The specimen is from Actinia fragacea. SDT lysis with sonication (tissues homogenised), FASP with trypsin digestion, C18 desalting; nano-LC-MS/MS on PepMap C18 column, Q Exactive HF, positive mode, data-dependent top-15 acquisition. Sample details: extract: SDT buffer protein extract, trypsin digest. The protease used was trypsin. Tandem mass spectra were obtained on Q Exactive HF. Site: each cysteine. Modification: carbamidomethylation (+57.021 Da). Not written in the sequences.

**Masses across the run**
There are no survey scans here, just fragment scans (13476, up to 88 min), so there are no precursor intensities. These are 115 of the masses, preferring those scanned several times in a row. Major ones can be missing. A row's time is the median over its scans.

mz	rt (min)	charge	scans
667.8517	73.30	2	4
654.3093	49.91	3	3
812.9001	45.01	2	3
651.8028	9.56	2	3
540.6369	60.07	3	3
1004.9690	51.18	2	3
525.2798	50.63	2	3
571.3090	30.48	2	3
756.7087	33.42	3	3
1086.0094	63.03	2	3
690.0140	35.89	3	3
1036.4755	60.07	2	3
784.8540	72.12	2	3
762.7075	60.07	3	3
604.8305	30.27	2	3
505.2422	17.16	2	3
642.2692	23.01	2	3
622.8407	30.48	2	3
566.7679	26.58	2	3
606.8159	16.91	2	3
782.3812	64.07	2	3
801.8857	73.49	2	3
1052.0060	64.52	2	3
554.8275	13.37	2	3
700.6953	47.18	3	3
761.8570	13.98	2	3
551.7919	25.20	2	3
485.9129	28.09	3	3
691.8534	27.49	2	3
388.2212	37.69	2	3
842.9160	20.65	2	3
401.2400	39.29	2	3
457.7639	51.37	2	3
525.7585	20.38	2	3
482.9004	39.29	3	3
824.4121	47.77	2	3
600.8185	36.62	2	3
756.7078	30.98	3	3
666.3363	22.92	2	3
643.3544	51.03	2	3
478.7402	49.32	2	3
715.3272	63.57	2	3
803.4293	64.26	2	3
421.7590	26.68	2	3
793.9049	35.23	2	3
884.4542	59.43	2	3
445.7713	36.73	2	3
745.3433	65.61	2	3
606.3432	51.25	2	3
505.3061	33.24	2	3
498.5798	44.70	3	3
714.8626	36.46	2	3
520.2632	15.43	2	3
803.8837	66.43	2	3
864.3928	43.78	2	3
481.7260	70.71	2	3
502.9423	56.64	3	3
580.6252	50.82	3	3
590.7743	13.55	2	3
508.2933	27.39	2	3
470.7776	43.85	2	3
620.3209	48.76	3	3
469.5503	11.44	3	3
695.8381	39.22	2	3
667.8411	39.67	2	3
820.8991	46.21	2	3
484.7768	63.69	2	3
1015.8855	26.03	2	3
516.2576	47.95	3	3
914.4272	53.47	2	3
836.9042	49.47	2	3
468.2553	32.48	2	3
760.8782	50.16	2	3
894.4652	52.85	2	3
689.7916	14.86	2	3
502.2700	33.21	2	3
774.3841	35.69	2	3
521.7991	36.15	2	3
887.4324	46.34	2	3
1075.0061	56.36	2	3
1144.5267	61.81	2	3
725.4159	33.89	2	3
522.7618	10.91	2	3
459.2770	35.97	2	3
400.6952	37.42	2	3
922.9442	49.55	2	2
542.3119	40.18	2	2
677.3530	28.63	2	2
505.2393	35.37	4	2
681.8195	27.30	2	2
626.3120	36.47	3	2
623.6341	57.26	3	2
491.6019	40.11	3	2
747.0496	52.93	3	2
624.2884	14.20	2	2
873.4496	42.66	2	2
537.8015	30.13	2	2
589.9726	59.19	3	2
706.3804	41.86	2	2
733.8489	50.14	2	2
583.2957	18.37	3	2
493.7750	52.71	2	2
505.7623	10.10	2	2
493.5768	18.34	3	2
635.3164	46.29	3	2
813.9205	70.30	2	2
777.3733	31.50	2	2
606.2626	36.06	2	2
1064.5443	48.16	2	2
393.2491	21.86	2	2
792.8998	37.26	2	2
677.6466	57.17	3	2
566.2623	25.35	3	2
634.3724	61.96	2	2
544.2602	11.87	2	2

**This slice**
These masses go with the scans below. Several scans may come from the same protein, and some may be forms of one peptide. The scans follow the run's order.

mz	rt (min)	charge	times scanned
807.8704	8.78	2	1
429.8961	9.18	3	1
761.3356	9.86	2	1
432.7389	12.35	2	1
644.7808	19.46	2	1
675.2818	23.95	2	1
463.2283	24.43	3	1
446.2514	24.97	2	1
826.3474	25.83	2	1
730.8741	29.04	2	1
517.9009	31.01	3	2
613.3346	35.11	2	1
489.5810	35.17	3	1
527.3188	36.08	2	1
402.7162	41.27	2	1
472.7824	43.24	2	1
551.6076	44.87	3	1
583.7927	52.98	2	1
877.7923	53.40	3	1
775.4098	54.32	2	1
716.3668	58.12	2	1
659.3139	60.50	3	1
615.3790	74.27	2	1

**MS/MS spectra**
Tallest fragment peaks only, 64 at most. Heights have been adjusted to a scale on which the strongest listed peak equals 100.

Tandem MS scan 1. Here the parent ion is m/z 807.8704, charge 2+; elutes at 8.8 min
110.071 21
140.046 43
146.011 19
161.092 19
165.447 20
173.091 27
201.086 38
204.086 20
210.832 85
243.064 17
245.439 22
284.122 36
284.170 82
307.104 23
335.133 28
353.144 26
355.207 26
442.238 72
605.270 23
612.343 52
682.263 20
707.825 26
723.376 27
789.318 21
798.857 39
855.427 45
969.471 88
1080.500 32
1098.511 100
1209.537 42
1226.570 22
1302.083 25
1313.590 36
Interpreted peaks: 284.170: y2 +HK | 355.207: y3 +A | 442.238: y4 +S | 612.343: y6 +GI | 855.427: y8 +DQ | 969.471: y9 +N | 1098.511: y10 +E | 1226.570: y11 +Q | 1313.590: y12 +S | 707.825: y13++ +T | 201.086: b2 +EA | 723.376: y7-NH3 | 1080.500: y10-H2O | 1209.537: y11-NH3 | 605.270: y11-NH3++ | 284.122: b3-H2O | 173.091: a2 | 798.857: prec-H2O++ | 110.071: H immonium
Ranked matches:
1. EATSQENDQGISAHK (near certain, 99%)

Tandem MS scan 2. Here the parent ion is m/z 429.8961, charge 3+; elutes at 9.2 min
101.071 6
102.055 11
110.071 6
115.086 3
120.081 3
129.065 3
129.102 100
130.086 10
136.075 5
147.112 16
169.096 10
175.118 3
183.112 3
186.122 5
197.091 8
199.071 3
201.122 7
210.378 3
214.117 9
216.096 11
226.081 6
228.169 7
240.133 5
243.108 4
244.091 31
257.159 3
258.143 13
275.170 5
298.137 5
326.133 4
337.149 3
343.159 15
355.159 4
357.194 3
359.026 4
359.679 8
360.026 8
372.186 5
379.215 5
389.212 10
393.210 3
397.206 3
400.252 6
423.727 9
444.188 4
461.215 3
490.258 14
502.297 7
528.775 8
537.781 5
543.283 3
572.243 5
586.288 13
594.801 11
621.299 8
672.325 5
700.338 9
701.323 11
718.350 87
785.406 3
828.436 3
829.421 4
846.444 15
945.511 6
Interpreted peaks: 147.112: y1 +K | 275.170: y2 +Q | 389.212: y3 +N | 490.258: y4 +T | 621.299: y5 +M | 718.350: y6 +P | 359.679: y6++ | 846.444: y7 +K | 423.727: y7++ | 945.511: y8 +V | 537.781: y9++ +E | 594.801: y10++ +N | 214.117: b2 +VN | 343.159: b3 +E | 129.102: y1-H2O | 130.086: y1-NH3 | 257.159: y2-H2O | 258.143: y2-NH3 | 372.186: y3-NH3 | 700.338: y6-H2O | 701.323: y6-NH3 | 828.436: y7-H2O | 829.421: y7-NH3 | 528.775: y9-H2O++ | 586.288: y10-NH3++ | 197.091: b2-NH3 | 326.133: b3-NH3 | 186.122: a2 | 216.096: TN internal | 226.081: NE-H2O internal | 228.169: VK internal | 243.108: NQ internal | 244.091: NE internal | 357.194: KPM internal | 444.188: PMTN internal | 572.243: PMTNQ internal | 101.071: Q immonium | 102.055: E immonium
Ranked matches:
1. VNEVKPMTNQK (near certain, 99%)

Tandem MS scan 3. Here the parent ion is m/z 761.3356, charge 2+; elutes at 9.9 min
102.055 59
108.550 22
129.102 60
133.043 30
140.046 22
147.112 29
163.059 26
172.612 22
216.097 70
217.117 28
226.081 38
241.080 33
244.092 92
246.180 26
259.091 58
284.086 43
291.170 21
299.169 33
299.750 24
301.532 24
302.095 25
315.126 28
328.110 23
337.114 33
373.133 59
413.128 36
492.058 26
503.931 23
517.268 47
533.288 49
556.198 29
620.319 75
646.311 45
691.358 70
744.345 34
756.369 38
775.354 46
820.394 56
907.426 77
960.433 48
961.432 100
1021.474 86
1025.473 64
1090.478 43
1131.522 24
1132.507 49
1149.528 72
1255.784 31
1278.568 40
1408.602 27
Interpreted peaks: 147.112: y1 +K | 246.180: y2 +V | 533.288: y5 +TGE | 620.319: y6 +S | 691.358: y7 +A | 820.394: y8 +E | 907.426: y9 +S | 1021.474: y10 +N | 1149.528: y11 +Q | 1278.568: y12 +E | 244.092: b2 +NE | 373.133: b3 +E | 129.102: y1-H2O | 1131.522: y11-H2O | 1132.507: y11-NH3 | 226.081: b2-H2O | 216.097: a2 | 241.080: EE-H2O internal | 259.091: EE internal | 102.055: E immonium
Ranked matches:
1. NEEQNSEASTGEVK (near certain, 99%)

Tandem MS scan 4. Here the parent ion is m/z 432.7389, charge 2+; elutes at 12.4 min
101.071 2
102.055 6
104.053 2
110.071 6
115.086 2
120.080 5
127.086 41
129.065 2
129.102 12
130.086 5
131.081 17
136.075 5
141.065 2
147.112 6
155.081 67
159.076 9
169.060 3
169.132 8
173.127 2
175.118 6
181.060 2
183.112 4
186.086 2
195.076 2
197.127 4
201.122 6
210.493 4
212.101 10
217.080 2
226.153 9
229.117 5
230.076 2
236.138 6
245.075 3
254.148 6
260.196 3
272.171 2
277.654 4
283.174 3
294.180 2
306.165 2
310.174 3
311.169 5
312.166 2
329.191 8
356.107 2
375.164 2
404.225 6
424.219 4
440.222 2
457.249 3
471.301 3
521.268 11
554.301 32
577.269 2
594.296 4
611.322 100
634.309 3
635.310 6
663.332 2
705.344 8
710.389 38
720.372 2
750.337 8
Interpreted peaks: 175.118: y1 +R | 272.171: y2 +P | 329.191: y3 +G | 457.249: y4 +Q | 554.301: y5 +P | 277.654: y5++ | 611.322: y6 +G | 306.165: y6++ | 710.389: y7 +V | 404.225: y8++ +P | 155.081: b2 +GP | 254.148: b3 +V | 311.169: b4 +G | 312.166: y3-NH3 | 440.222: y4-NH3 | 594.296: y6-NH3 | 236.138: b3-H2O | 127.086: a2 | 226.153: a3 | 283.174: a4 | 424.219: prec-NH3++ | 169.132: PV-CO internal | 186.086: QG internal | 197.127: PV internal | 101.071: Q immonium
Ranked matches:
1. GPVGPQGPR (near certain, 99%)

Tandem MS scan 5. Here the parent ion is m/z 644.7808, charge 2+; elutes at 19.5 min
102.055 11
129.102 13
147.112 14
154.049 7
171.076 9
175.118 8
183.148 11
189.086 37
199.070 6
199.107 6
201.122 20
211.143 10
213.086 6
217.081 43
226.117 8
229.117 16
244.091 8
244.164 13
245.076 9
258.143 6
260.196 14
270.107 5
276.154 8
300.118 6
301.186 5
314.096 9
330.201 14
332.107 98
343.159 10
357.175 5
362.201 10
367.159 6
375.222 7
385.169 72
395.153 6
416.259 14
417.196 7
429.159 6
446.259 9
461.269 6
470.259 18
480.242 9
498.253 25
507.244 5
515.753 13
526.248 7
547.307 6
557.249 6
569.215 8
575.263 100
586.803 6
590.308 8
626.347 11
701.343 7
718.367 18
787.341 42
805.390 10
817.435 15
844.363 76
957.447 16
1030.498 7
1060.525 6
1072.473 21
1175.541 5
Interpreted peaks: 147.112: y1 +K | 276.154: y2 +E | 575.263: y5 +PSD | 787.341: y7 +PD | 844.363: y8 +G | 957.447: y9 +L | 1072.473: y10 +D | 217.081: b2 +SE | 332.107: b3 +D | 129.102: y1-H2O | 258.143: y2-H2O | 557.249: y5-H2O | 385.169: y7-H2O++ | 199.070: b2-H2O | 314.096: b3-H2O | 189.086: a2 | 201.122: DL-CO internal | 213.086: PD internal | 229.117: DL internal | 245.076: ED internal | 270.107: GPD internal | 300.118: DPS internal | 367.159: GPDP internal | 429.159: PSDE internal | 102.055: E immonium
Ranked matches:
1. SEDLGPDPSDEK (near certain, 99%)

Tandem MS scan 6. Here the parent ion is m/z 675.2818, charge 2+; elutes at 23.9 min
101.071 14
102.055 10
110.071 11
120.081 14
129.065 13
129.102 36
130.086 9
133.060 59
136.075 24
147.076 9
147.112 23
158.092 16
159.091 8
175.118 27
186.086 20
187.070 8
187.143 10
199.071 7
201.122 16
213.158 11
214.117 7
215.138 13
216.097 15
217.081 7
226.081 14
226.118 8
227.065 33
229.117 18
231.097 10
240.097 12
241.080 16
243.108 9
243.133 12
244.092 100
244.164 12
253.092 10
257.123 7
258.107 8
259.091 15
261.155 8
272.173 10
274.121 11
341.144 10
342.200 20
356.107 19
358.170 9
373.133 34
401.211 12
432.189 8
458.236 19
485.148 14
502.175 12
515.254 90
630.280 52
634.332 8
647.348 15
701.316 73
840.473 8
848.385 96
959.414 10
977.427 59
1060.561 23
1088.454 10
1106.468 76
Interpreted peaks: 175.118: y1 +R | 401.211: y3 +PE | 458.236: y4 +G | 515.254: y5 +G | 630.280: y6 +D | 701.316: y7 +A | 848.385: y8 +F | 977.427: y9 +E | 1106.468: y10 +E | 244.092: b2 +DQ | 373.133: b3 +E | 502.175: b4 +E | 158.092: y1-NH3 | 959.414: y9-H2O | 1088.454: y10-H2O | 226.081: b2-H2O | 227.065: b2-NH3 | 356.107: b3-NH3 | 485.148: b4-NH3 | 216.097: a2 | 187.070: AD internal | 231.097: EE-CO internal | 240.097: QE-H2O internal | 241.080: EE-H2O internal | 258.107: QE internal | 259.091: EE internal | 341.144: GGPE internal | 101.071: Q immonium | 102.055: E immonium | 120.081: F immonium
Ranked matches:
1. DQEEFADGGPER (near certain, 99%)

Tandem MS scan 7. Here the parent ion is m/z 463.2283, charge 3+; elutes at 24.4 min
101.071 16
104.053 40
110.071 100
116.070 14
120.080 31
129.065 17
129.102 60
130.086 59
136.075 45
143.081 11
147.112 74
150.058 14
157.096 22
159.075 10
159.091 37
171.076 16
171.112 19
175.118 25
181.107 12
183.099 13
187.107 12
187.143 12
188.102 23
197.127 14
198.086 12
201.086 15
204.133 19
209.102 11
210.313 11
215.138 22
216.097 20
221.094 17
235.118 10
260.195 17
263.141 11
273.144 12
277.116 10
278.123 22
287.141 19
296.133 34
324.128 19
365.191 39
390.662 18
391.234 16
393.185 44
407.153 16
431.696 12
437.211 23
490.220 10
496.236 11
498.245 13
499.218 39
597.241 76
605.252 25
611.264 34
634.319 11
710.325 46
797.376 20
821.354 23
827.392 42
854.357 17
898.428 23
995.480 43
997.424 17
Interpreted peaks: 147.112: y1 +K | 260.195: y2 +I | 391.234: y3 +M | 634.319: y5 +QD | 797.376: y6 +Y | 898.428: y7 +T | 995.480: y8 +P | 498.245: y8++ | 393.185: b4 | 997.424: b9 | 499.218: b9++ | 129.102: y1-H2O | 130.086: y1-NH3 | 287.141: b6-H2O++ | 490.220: b9-H2O++ | 157.096: a2 | 365.191: a4 | 278.123: SAH-H2O internal | 296.133: SAH internal | 407.153: YQD internal | 605.252: PTYQD internal | 101.071: Q immonium | 104.053: M immonium | 110.071: H immonium | 136.075: Y immonium
Ranked matches:
1. PSAHPTYQDMIK (near certain, 99%)

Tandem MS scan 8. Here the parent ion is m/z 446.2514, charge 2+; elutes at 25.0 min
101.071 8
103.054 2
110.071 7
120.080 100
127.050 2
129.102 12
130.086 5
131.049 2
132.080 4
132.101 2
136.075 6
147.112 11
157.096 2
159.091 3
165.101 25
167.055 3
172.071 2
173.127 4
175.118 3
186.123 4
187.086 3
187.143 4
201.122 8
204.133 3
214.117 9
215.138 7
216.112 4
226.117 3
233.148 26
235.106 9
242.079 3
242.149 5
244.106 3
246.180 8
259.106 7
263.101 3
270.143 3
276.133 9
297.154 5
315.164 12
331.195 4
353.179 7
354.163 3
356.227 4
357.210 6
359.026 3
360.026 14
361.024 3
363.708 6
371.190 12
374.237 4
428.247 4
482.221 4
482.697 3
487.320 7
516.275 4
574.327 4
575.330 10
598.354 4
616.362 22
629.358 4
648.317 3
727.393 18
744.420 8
Interpreted peaks: 147.112: y1 +K | 246.180: y2 +V | 374.237: y3 +Q | 487.320: y4 +L | 616.362: y5 +E | 744.420: y6 +Q | 276.133: b2 +FQ | 129.102: y1-H2O | 130.086: y1-NH3 | 356.227: y3-H2O | 357.210: y3-NH3 | 598.354: y5-H2O | 727.393: y6-NH3 | 363.708: y6-H2O++ | 259.106: b2-NH3 | 242.149: LQ internal | 353.179: QEL-H2O internal | 371.190: QEL internal | 101.071: Q immonium | 120.080: F immonium
Ranked matches:
1. FQELQVK (near certain, 99%)

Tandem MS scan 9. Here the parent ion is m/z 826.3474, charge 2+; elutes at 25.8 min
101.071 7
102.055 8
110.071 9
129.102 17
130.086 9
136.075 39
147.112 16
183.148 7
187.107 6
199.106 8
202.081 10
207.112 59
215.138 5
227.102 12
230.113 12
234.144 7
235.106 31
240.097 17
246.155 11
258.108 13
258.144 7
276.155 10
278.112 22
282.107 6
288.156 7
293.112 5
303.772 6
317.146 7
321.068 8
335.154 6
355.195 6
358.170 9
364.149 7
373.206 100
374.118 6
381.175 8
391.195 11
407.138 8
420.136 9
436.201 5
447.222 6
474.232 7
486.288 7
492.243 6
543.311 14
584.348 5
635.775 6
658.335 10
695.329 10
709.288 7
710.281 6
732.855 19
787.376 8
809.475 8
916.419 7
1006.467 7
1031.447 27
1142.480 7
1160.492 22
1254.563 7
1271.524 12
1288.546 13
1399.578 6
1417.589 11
Interpreted peaks: 147.112: y1 +K | 276.155: y2 +E | 373.206: y3 +P | 486.288: y4 +L | 543.311: y5 +G | 658.335: y6 +D | 787.376: y7 +E | 916.419: y8 +E | 1031.447: y9 +D | 1160.492: y10 +E | 1288.546: y11 +Q | 1417.589: y12 +E | 235.106: b2 +AY | 364.149: b3 +E | 129.102: y1-H2O | 130.086: y1-NH3 | 258.144: y2-H2O | 355.195: y3-H2O | 1142.480: y10-H2O | 1271.524: y11-NH3 | 635.775: y11-H2O++ | 1399.578: y12-H2O | 207.112: a2 | 199.106: PE-CO internal | 227.102: PE internal | 230.113: EQ-CO internal | 240.097: EQ-H2O internal | 258.108: EQ internal | 293.112: YE internal | 374.118: EDE internal | 101.071: Q immonium | 102.055: E immonium | 136.075: Y immonium
Ranked matches:
1. AYEQEDEEDGLPEK (very likely, 90%)

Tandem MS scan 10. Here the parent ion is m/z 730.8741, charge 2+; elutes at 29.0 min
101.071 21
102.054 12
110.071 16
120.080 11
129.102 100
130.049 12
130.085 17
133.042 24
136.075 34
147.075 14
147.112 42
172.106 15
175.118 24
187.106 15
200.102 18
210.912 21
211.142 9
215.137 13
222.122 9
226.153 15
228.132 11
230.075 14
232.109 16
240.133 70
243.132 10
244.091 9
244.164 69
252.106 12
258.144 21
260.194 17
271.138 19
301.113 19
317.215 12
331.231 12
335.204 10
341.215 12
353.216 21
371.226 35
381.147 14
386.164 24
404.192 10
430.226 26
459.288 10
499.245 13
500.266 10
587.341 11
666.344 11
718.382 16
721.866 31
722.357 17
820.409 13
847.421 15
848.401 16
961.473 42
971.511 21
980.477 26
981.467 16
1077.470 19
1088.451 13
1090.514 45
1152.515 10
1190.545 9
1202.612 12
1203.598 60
Interpreted peaks: 147.112: y1 +K | 260.194: y2 +I | 331.231: y3 +A | 459.288: y4 +Q | 587.341: y5 +Q | 718.382: y6 +M | 847.421: y7 +E | 961.473: y8 +N | 1090.514: y9 +E | 1203.598: y10 +L | 666.344: y11++ +K | 258.144: b2 +EK | 371.226: b3 +L | 500.266: b4 +E | 129.102: y1-H2O | 130.085: y1-NH3 | 240.133: b2-H2O | 353.216: b3-H2O | 102.054: a1 | 721.866: prec-H2O++ | 722.357: prec-NH3++ | 101.071: Q immonium
Ranked matches:
1. EKLENEMQQAIK (near certain, 99%)

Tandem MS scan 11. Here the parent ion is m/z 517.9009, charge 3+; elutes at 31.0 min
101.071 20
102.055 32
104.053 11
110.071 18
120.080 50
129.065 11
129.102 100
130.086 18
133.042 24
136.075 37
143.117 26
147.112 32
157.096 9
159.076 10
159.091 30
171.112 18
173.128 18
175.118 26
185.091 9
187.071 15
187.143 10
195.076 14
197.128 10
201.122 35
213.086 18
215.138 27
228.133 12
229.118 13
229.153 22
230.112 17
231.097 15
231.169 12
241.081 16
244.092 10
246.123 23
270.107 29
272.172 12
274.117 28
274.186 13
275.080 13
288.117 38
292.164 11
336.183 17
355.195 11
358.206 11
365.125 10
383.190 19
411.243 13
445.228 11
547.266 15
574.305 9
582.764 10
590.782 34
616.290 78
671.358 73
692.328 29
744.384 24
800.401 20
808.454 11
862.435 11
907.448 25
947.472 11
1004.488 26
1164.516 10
Interpreted peaks: nothing assigned
Ranked matches: unassigned

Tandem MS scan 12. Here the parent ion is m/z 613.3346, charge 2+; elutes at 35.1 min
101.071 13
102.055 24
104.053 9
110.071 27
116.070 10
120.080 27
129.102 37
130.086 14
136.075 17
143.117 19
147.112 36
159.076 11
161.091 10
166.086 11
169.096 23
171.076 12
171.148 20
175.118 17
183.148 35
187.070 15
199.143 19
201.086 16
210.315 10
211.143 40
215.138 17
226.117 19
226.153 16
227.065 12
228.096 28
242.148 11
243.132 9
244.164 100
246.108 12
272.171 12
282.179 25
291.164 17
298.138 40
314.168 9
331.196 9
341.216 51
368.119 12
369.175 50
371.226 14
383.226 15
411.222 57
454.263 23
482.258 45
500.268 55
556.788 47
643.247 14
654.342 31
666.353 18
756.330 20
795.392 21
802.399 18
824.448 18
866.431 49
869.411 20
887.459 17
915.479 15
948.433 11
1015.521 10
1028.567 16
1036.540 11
Interpreted peaks: 147.112: y1 +K | 244.164: y2 +P | 887.459: y7 | 1015.521: y8 +Q | 556.788: y9++ +P | 211.143: b2 +IP | 756.330: b6 | 869.411: b7 +L | 129.102: y1-H2O | 130.086: y1-NH3 | 226.153: y2-H2O | 183.148: a2 | 643.247: PQCQE internal | 101.071: Q immonium | 102.055: E immonium
Ranked matches:
1. IPQCQELLPK (near certain, 99%)

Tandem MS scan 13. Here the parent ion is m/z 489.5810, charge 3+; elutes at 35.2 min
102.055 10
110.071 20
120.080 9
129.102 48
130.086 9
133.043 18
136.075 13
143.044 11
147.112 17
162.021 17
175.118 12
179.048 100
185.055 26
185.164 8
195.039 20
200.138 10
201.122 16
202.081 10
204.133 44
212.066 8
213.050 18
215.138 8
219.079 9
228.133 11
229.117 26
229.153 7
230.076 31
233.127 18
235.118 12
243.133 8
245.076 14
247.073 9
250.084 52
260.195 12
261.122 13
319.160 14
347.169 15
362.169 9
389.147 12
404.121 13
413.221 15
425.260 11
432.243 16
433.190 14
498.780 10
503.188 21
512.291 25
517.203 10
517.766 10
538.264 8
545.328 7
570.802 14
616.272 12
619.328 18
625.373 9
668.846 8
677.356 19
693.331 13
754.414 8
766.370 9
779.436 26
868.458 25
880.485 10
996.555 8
Interpreted peaks: 147.112: y1 +K | 204.133: y2 +G | 319.160: y3 +D | 432.243: y4 +I | 545.328: y5 +I | 779.436: y7 +PH | 880.485: y8 +T | 570.802: y10++ +PY | 619.328: y11++ +P | 413.221: y11+++ | 230.076: b2 +DN | 129.102: y1-H2O | 130.086: y1-NH3 | 212.066: b2-H2O | 213.050: b2-NH3 | 202.081: a2 | 362.169: PYT internal | 693.331: PPYTPH internal | 110.071: H immonium | 136.075: Y immonium
Ranked matches:
1. DNPPYTPHIIDGK (near certain, 99%)

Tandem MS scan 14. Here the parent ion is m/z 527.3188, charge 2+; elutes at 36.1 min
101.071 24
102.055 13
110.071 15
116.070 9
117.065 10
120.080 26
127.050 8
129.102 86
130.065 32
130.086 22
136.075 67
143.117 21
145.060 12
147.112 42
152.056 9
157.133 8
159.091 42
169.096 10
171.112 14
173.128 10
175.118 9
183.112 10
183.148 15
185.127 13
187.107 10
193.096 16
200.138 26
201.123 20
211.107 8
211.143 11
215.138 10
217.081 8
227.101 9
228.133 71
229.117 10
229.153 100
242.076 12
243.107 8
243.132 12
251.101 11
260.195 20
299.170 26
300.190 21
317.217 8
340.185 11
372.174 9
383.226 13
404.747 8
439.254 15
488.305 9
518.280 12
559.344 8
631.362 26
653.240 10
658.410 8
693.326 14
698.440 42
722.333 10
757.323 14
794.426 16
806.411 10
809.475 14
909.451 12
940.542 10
Interpreted peaks: 147.112: y1 +K | 260.195: y2 +L | 488.305: y4 +EV | 698.440: y6 +PI | 940.542: y8 +NQ | 228.133: b2 +LN | 129.102: y1-H2O | 130.086: y1-NH3 | 809.475: y7-NH3 | 404.747: y7-H2O++ | 211.107: b2-NH3 | 200.138: a2 | 340.185: PIE internal | 439.254: PIEV internal | 101.071: Q immonium | 102.055: E immonium
Ranked matches:
1. LNQPIEVLK (near certain, 99%)

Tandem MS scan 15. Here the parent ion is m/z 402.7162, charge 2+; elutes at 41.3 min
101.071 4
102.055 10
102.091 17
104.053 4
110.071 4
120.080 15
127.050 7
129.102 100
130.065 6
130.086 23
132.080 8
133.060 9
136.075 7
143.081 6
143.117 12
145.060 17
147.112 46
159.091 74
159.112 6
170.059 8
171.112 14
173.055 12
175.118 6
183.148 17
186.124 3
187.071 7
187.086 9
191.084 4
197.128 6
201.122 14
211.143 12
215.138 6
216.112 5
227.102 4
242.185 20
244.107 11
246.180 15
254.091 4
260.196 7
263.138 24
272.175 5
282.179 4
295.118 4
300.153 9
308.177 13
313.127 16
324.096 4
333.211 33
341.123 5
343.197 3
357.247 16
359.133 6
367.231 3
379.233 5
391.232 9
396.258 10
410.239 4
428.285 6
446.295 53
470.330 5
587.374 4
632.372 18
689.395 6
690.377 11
Interpreted peaks: 147.112: y1 +K | 246.180: y2 +V | 333.211: y3 +S | 446.295: y4 +L | 632.372: y5 +W | 689.395: y6 +G | 173.055: b2 +DG | 359.133: b3 +W | 129.102: y1-H2O | 130.086: y1-NH3 | 428.285: y4-H2O | 215.138: y4-NH3++ | 308.177: y5-NH3++ | 341.123: b3-H2O | 145.060: a2 | 159.091: W immonium
Ranked matches:
1. DGWLSVK (near certain, 99%)

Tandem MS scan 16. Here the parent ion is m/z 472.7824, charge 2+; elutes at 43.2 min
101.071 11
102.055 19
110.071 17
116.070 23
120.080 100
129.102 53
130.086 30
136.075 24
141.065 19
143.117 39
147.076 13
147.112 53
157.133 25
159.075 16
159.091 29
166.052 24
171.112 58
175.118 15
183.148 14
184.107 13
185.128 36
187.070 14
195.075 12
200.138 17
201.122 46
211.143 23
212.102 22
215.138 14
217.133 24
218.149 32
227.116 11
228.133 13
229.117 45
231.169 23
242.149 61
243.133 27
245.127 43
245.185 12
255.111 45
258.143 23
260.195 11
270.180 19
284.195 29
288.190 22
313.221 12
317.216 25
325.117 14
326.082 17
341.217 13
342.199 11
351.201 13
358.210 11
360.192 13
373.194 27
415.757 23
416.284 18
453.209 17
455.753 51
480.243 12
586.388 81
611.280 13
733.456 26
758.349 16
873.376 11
Interpreted peaks: 147.112: y1 +K | 218.149: y2 +A | 317.216: y3 +V | 416.284: y4 +V | 586.388: y6 +GL | 733.456: y7 +F | 415.757: y8++ +P | 212.102: b2 +NP | 129.102: y1-H2O | 130.086: y1-NH3 | 200.138: y2-H2O | 201.122: y2-NH3 | 195.075: b2-NH3 | 184.107: a2 | 270.180: GLV internal | 120.080: F immonium
Ranked matches:
1. NPFGLVVAK (near certain, 99%)

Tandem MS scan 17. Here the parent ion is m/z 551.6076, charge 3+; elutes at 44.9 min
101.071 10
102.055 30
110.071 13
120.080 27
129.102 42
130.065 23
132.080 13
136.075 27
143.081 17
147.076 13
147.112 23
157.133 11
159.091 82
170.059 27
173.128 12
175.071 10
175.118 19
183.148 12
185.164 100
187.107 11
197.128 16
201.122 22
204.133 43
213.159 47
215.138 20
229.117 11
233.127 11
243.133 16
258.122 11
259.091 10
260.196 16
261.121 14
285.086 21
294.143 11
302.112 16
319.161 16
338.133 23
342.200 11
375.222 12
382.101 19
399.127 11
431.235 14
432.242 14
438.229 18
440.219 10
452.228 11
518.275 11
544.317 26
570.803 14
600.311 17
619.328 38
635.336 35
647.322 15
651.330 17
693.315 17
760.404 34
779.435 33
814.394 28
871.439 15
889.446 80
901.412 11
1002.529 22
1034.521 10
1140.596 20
Against scan 13, this peptide measures about 186.08 Da heavier. Shared peaks include scan 13's y1, y2, y3, y4, y7, y10++ and y11++.
Interpreted peaks: 147.112: y1 +K | 204.133: y2 +G | 319.161: y3 +D | 432.242: y4 +I | 779.435: y7 +PHI | 1140.596: y10 +PYT | 570.803: y10++ | 619.328: y11++ +P | 302.112: b2 +WD | 129.102: y1-H2O | 187.107: y2-NH3 | 399.127: b3-NH3 | 342.200: IID internal | 110.071: H immonium | 136.075: Y immonium | 159.091: W immonium
Ranked matches:
1. WDNPPYTPHIIDGK (near certain, 99%)

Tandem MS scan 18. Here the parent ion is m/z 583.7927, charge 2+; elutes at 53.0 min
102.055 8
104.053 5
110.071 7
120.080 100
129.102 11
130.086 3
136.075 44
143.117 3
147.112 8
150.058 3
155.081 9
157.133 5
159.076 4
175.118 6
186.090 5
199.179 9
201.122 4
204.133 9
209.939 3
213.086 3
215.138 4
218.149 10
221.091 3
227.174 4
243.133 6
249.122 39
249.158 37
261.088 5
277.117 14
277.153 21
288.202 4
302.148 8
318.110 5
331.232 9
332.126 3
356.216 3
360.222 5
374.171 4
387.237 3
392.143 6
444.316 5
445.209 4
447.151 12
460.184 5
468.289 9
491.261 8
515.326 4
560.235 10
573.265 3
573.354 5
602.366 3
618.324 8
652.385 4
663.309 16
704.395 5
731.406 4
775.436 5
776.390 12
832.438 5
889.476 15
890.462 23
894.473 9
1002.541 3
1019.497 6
Interpreted peaks: 147.112: y1 +K | 218.149: y2 +A | 331.232: y3 +I | 444.316: y4 +L | 573.354: y5 +E | 704.395: y6 +M | 775.436: y7 +A | 890.462: y8 +D | 1019.497: y9 +E | 277.117: b2 +FE | 392.143: b3 +D | 129.102: y1-H2O | 130.086: y1-NH3 | 201.122: y2-NH3 | 249.122: a2 | 318.110: DAM internal | 332.126: AME internal | 356.216: ELI internal | 374.171: MEL internal | 445.209: AMEL internal | 447.151: EDAM internal | 102.055: E immonium | 104.053: M immonium | 120.080: F immonium
Ranked matches:
1. FEDAMELIAK (near certain, 99%)

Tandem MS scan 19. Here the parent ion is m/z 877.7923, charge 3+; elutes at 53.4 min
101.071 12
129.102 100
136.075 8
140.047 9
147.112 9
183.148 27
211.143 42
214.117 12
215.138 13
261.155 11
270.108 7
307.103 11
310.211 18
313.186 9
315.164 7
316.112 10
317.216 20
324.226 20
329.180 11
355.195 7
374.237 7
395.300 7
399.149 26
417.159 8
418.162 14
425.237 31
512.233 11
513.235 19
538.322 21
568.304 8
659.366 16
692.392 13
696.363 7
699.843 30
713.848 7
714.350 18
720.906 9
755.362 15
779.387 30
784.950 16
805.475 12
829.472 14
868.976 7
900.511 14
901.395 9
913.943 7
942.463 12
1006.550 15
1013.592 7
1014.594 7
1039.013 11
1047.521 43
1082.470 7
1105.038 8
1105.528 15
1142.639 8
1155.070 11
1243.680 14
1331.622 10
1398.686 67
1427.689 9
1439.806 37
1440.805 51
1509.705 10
Interpreted peaks: 147.112: y1 +K | 317.216: y3 +GL | 779.387: y7 | 1398.686: y13 | 699.843: y13++ | 913.943: y17++ | 1047.521: y20++ +PGI | 1105.038: y21++ +D | 211.143: b2 +IP | 324.226: b3 +I | 538.322: b5 +VD | 692.392: b7 +PG | 805.475: b8 +I | 1006.550: b10 +SN | 129.102: y1-H2O | 1509.705: y14-NH3 | 755.362: y14-NH3++ | 1039.013: y20-NH3++ | 183.148: a2 | 270.108: DPG internal | 310.211: PIV internal | 315.164: ISN internal | 355.195: PGIS internal | 425.237: PIVD internal | 568.304: PGISNV internal | 101.071: Q immonium | 136.075: Y immonium
Ranked matches:
1. IPIVDPGISNVQPSGSYKPYSDGLK (very likely, 90%)

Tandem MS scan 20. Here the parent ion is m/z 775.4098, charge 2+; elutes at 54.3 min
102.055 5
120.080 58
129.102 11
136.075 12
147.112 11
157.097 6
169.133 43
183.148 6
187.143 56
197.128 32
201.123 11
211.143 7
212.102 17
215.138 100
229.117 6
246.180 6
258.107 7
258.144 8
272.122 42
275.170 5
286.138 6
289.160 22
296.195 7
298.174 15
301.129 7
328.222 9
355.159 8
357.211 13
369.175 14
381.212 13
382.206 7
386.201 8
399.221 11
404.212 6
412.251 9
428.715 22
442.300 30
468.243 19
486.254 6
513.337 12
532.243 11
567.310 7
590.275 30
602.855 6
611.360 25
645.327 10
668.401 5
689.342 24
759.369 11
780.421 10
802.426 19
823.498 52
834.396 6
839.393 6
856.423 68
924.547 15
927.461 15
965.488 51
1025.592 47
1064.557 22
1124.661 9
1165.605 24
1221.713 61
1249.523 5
Interpreted peaks: 147.112: y1 +K | 275.170: y2 +Q | 404.212: y3 +E | 590.275: y5 +GE | 689.342: y6 +V | 802.426: y7 +I | 965.488: y8 +Y | 1064.557: y9 +V | 1165.605: y10 +T | 157.097: b2 +VG | 272.122: b3 +D | 486.254: b5 +LT | 258.144: y2-NH3 | 386.201: y3-H2O | 468.243: b5-H2O | 567.310: b6-H2O | 129.102: a2 | 286.138: GDL internal | 399.221: IVGE internal | 102.055: E immonium | 136.075: Y immonium
Ranked matches:
1. VGDLTVYIVGEEQK (near certain, 99%)
Probable second peptide in the scan: YGIDATNVGDEGGFAPNIQDNR/3 at m/z 775.02, with 289.160: y2 | 532.243: y4 | 645.327: y5 | 759.369: y6 | 834.396: b8 | 856.423: y7 | 927.461: y8 | 1249.523: b13

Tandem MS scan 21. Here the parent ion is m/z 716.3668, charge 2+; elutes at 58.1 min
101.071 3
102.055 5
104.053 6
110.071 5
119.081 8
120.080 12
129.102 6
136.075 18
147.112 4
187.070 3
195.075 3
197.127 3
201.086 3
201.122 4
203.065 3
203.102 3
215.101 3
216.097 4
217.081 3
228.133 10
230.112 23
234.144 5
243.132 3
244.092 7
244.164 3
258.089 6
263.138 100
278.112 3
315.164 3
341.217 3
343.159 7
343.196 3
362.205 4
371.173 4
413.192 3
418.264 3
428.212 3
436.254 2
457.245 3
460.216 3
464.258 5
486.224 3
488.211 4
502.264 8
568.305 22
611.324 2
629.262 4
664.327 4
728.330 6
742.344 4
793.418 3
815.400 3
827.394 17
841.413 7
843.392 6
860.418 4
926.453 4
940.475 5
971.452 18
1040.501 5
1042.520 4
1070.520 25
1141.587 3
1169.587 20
Interpreted peaks: 263.138: y2 +PF | 362.205: y3 +V | 230.112: b2 +TQ | 343.196: b3 +I | 843.392: b7 | 971.452: b8 +Q | 1070.520: b9 +V | 1169.587: b10 +V | 413.192: b7-H2O++ | 815.400: a7 | 1042.520: a9 | 1141.587: a10 | 197.127: VP internal | 201.122: IS internal | 217.081: SE internal | 228.133: QV internal | 464.258: HQVV internal | 101.071: Q immonium | 102.055: E immonium | 110.071: H immonium | 120.080: F immonium
Ranked matches:
1. TQISEFHQVVPF (near certain, 99%)

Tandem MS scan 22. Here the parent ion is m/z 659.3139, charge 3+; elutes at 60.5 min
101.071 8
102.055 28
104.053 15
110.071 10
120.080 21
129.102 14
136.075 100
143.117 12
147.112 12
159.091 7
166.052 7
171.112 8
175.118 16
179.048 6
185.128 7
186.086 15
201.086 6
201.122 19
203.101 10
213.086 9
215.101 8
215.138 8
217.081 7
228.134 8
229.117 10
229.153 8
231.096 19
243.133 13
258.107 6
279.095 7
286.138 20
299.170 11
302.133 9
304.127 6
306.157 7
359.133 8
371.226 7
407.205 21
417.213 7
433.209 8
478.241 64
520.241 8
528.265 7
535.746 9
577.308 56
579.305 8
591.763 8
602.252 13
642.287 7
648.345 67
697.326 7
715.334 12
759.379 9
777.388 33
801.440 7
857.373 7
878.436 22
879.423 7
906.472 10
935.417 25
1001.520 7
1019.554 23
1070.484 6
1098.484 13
Interpreted peaks: 175.118: y1 +R | 306.157: y2 +M | 407.205: y3 +T | 478.241: y4 +A | 577.308: y5 +V | 648.345: y6 +A | 777.388: y7 +E | 878.436: y8 +T | 279.095: b2 +YD | 602.252: b5 +VHS | 715.334: b6 +L | 935.417: b8 +YG | 1098.484: b9 +Y | 759.379: y7-H2O | 697.326: b6-H2O | 1070.484: a9 | 143.117: AV-CO internal | 171.112: AV internal | 201.086: EA internal | 201.122: SL internal | 203.101: TE-CO internal | 213.086: TE-H2O internal | 215.101: DV internal | 231.096: TE internal | 302.133: TEA internal | 102.055: E immonium | 104.053: M immonium | 110.071: H immonium | 136.075: Y immonium
Ranked matches:
1. YDVHSLYGYTEAVATMR (near certain, 99%)

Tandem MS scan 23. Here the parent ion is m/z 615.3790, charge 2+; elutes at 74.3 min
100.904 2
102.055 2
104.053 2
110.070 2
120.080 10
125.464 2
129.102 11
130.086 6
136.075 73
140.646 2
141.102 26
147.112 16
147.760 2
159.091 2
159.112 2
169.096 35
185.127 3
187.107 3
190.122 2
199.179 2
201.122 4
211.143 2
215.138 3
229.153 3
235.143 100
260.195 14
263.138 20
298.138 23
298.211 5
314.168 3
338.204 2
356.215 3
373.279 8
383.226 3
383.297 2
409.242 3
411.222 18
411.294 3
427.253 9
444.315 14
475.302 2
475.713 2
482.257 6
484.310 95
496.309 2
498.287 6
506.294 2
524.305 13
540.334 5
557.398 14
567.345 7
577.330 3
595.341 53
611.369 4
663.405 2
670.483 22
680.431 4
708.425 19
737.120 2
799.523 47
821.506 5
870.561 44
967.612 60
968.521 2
Interpreted peaks: 147.112: y1 +K | 260.195: y2 +L | 373.279: y3 +I | 444.315: y4 +A | 557.398: y5 +L | 670.483: y6 +L | 799.523: y7 +E | 870.561: y8 +A | 967.612: y9 +P | 484.310: y9++ | 263.138: b2 +YV | 129.102: y1-H2O | 130.086: y1-NH3 | 475.302: y9-H2O++ | 235.143: a2 | 141.102: PA-CO internal | 169.096: PA internal | 185.127: LA internal | 298.138: PAE internal | 298.211: LLA internal | 314.168: AEL internal | 338.204: ELL-H2O internal | 356.215: ELL internal | 411.222: PAEL internal | 411.294: LLAI internal | 427.253: AELL internal | 524.305: PAELL internal | 595.341: PAELLA internal | 102.055: E immonium | 136.075: Y immonium
Ranked matches:
1. YVPAELLAILK (near certain, 99%)

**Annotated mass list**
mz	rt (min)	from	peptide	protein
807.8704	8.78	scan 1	EATSQENDQGISAHK	peptidylprolyl isomerase (A0A6P8J4C0)
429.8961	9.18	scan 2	VNEVKPMTNQK	Bleomycin hydrolase (A0A6P8I4L2)
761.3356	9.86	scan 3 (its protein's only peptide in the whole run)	NEEQNSEASTGEVK	Polyglutamine-binding protein 1 (A0A6P8HZD2) (rests on one peptide)
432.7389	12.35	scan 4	GPVGPQGPR	Collagen alpha-2(IV) chain-like (A0A6P8IPT2)
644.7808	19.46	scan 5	SEDLGPDPSDEK	Citrate synthase (A0A6P8HZ75)
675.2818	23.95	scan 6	DQEEFADGGPER	RNA helicase (A0A6P8HNP3)
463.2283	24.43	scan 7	PSAHPTYQDMIK	Late histone H1-like (A0A6P8HP23)
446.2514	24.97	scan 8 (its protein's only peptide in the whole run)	FQELQVK	Prefoldin subunit 1-like (A0A6P8H4F3) (rests on one peptide)
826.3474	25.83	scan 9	AYEQEDEEDGLPEK	Paraspeckle component 1-like (A0A6P8H8D3)
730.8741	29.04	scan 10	EKLENEMQQAIK	Paraspeckle component 1-like (A0A6P8H8D3)
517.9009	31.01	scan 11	unlabelled	-
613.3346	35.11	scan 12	IPQCQELLPK	Citrate synthase (A0A6P8HZ75)
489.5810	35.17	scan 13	DNPPYTPHIIDGK	Lysosomal alpha-glucosidase-like (A0A6P8J4W8)
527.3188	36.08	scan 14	LNQPIEVLK	Bleomycin hydrolase (A0A6P8I4L2)
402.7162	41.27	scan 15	DGWLSVK	glutathione transferase (A0A6P8IZ88)
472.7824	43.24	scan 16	NPFGLVVAK	Lysosomal alpha-glucosidase-like (A0A6P8J4W8)
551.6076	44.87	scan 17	WDNPPYTPHIIDGK	Lysosomal alpha-glucosidase-like (A0A6P8J4W8)
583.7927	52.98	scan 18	FEDAMELIAK	Citrate synthase (A0A6P8HZ75)
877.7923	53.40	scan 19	IPIVDPGISNVQPSGSYKPYSDGLK	Lysosomal alpha-glucosidase-like (A0A6P8J4W8)
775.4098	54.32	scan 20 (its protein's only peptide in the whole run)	VGDLTVYIVGEEQK	Uncharacterized protein ZK1073.1-like (A0A6P8IKT5) (rests on one peptide)
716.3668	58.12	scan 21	TQISEFHQVVPF	Lysosomal alpha-glucosidase-like (A0A6P8J4W8)
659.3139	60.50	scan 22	YDVHSLYGYTEAVATMR	Lysosomal alpha-glucosidase-like (A0A6P8J4W8)
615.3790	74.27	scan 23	YVPAELLAILK	Bleomycin hydrolase (A0A6P8I4L2)

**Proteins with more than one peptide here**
- Scans 2, 14 and 23: 3 peptides of Bleomycin hydrolase (LOC116295917, A0A6P8I4L2, Actinia tenebrosa). These scans cover residues 63-73, 304-312 and 454-464 of its 488 residues.
- Scans 5, 12 and 18: 3 peptides of Citrate synthase (LOC116294454, A0A6P8HZ75, Actinia tenebrosa). These scans cover residues 106-115, 207-216 and 323-334 of its 470 residues.
- Scans 9 and 10: 2 peptides of Paraspeckle component 1-like (LOC116289899, A0A6P8H8D3, Actinia tenebrosa). These scans cover residues 227-240 and 295-306 of its 488 residues.
- Scans 13, 16, 17, 19, 21 and 22: 6 peptides of Lysosomal alpha-glucosidase-like (LOC116308764, A0A6P8J4W8, Actinia tenebrosa). These scans cover residues 400-424, 462-473, 499-512, 530-546 and 787-795 of its 905 residues.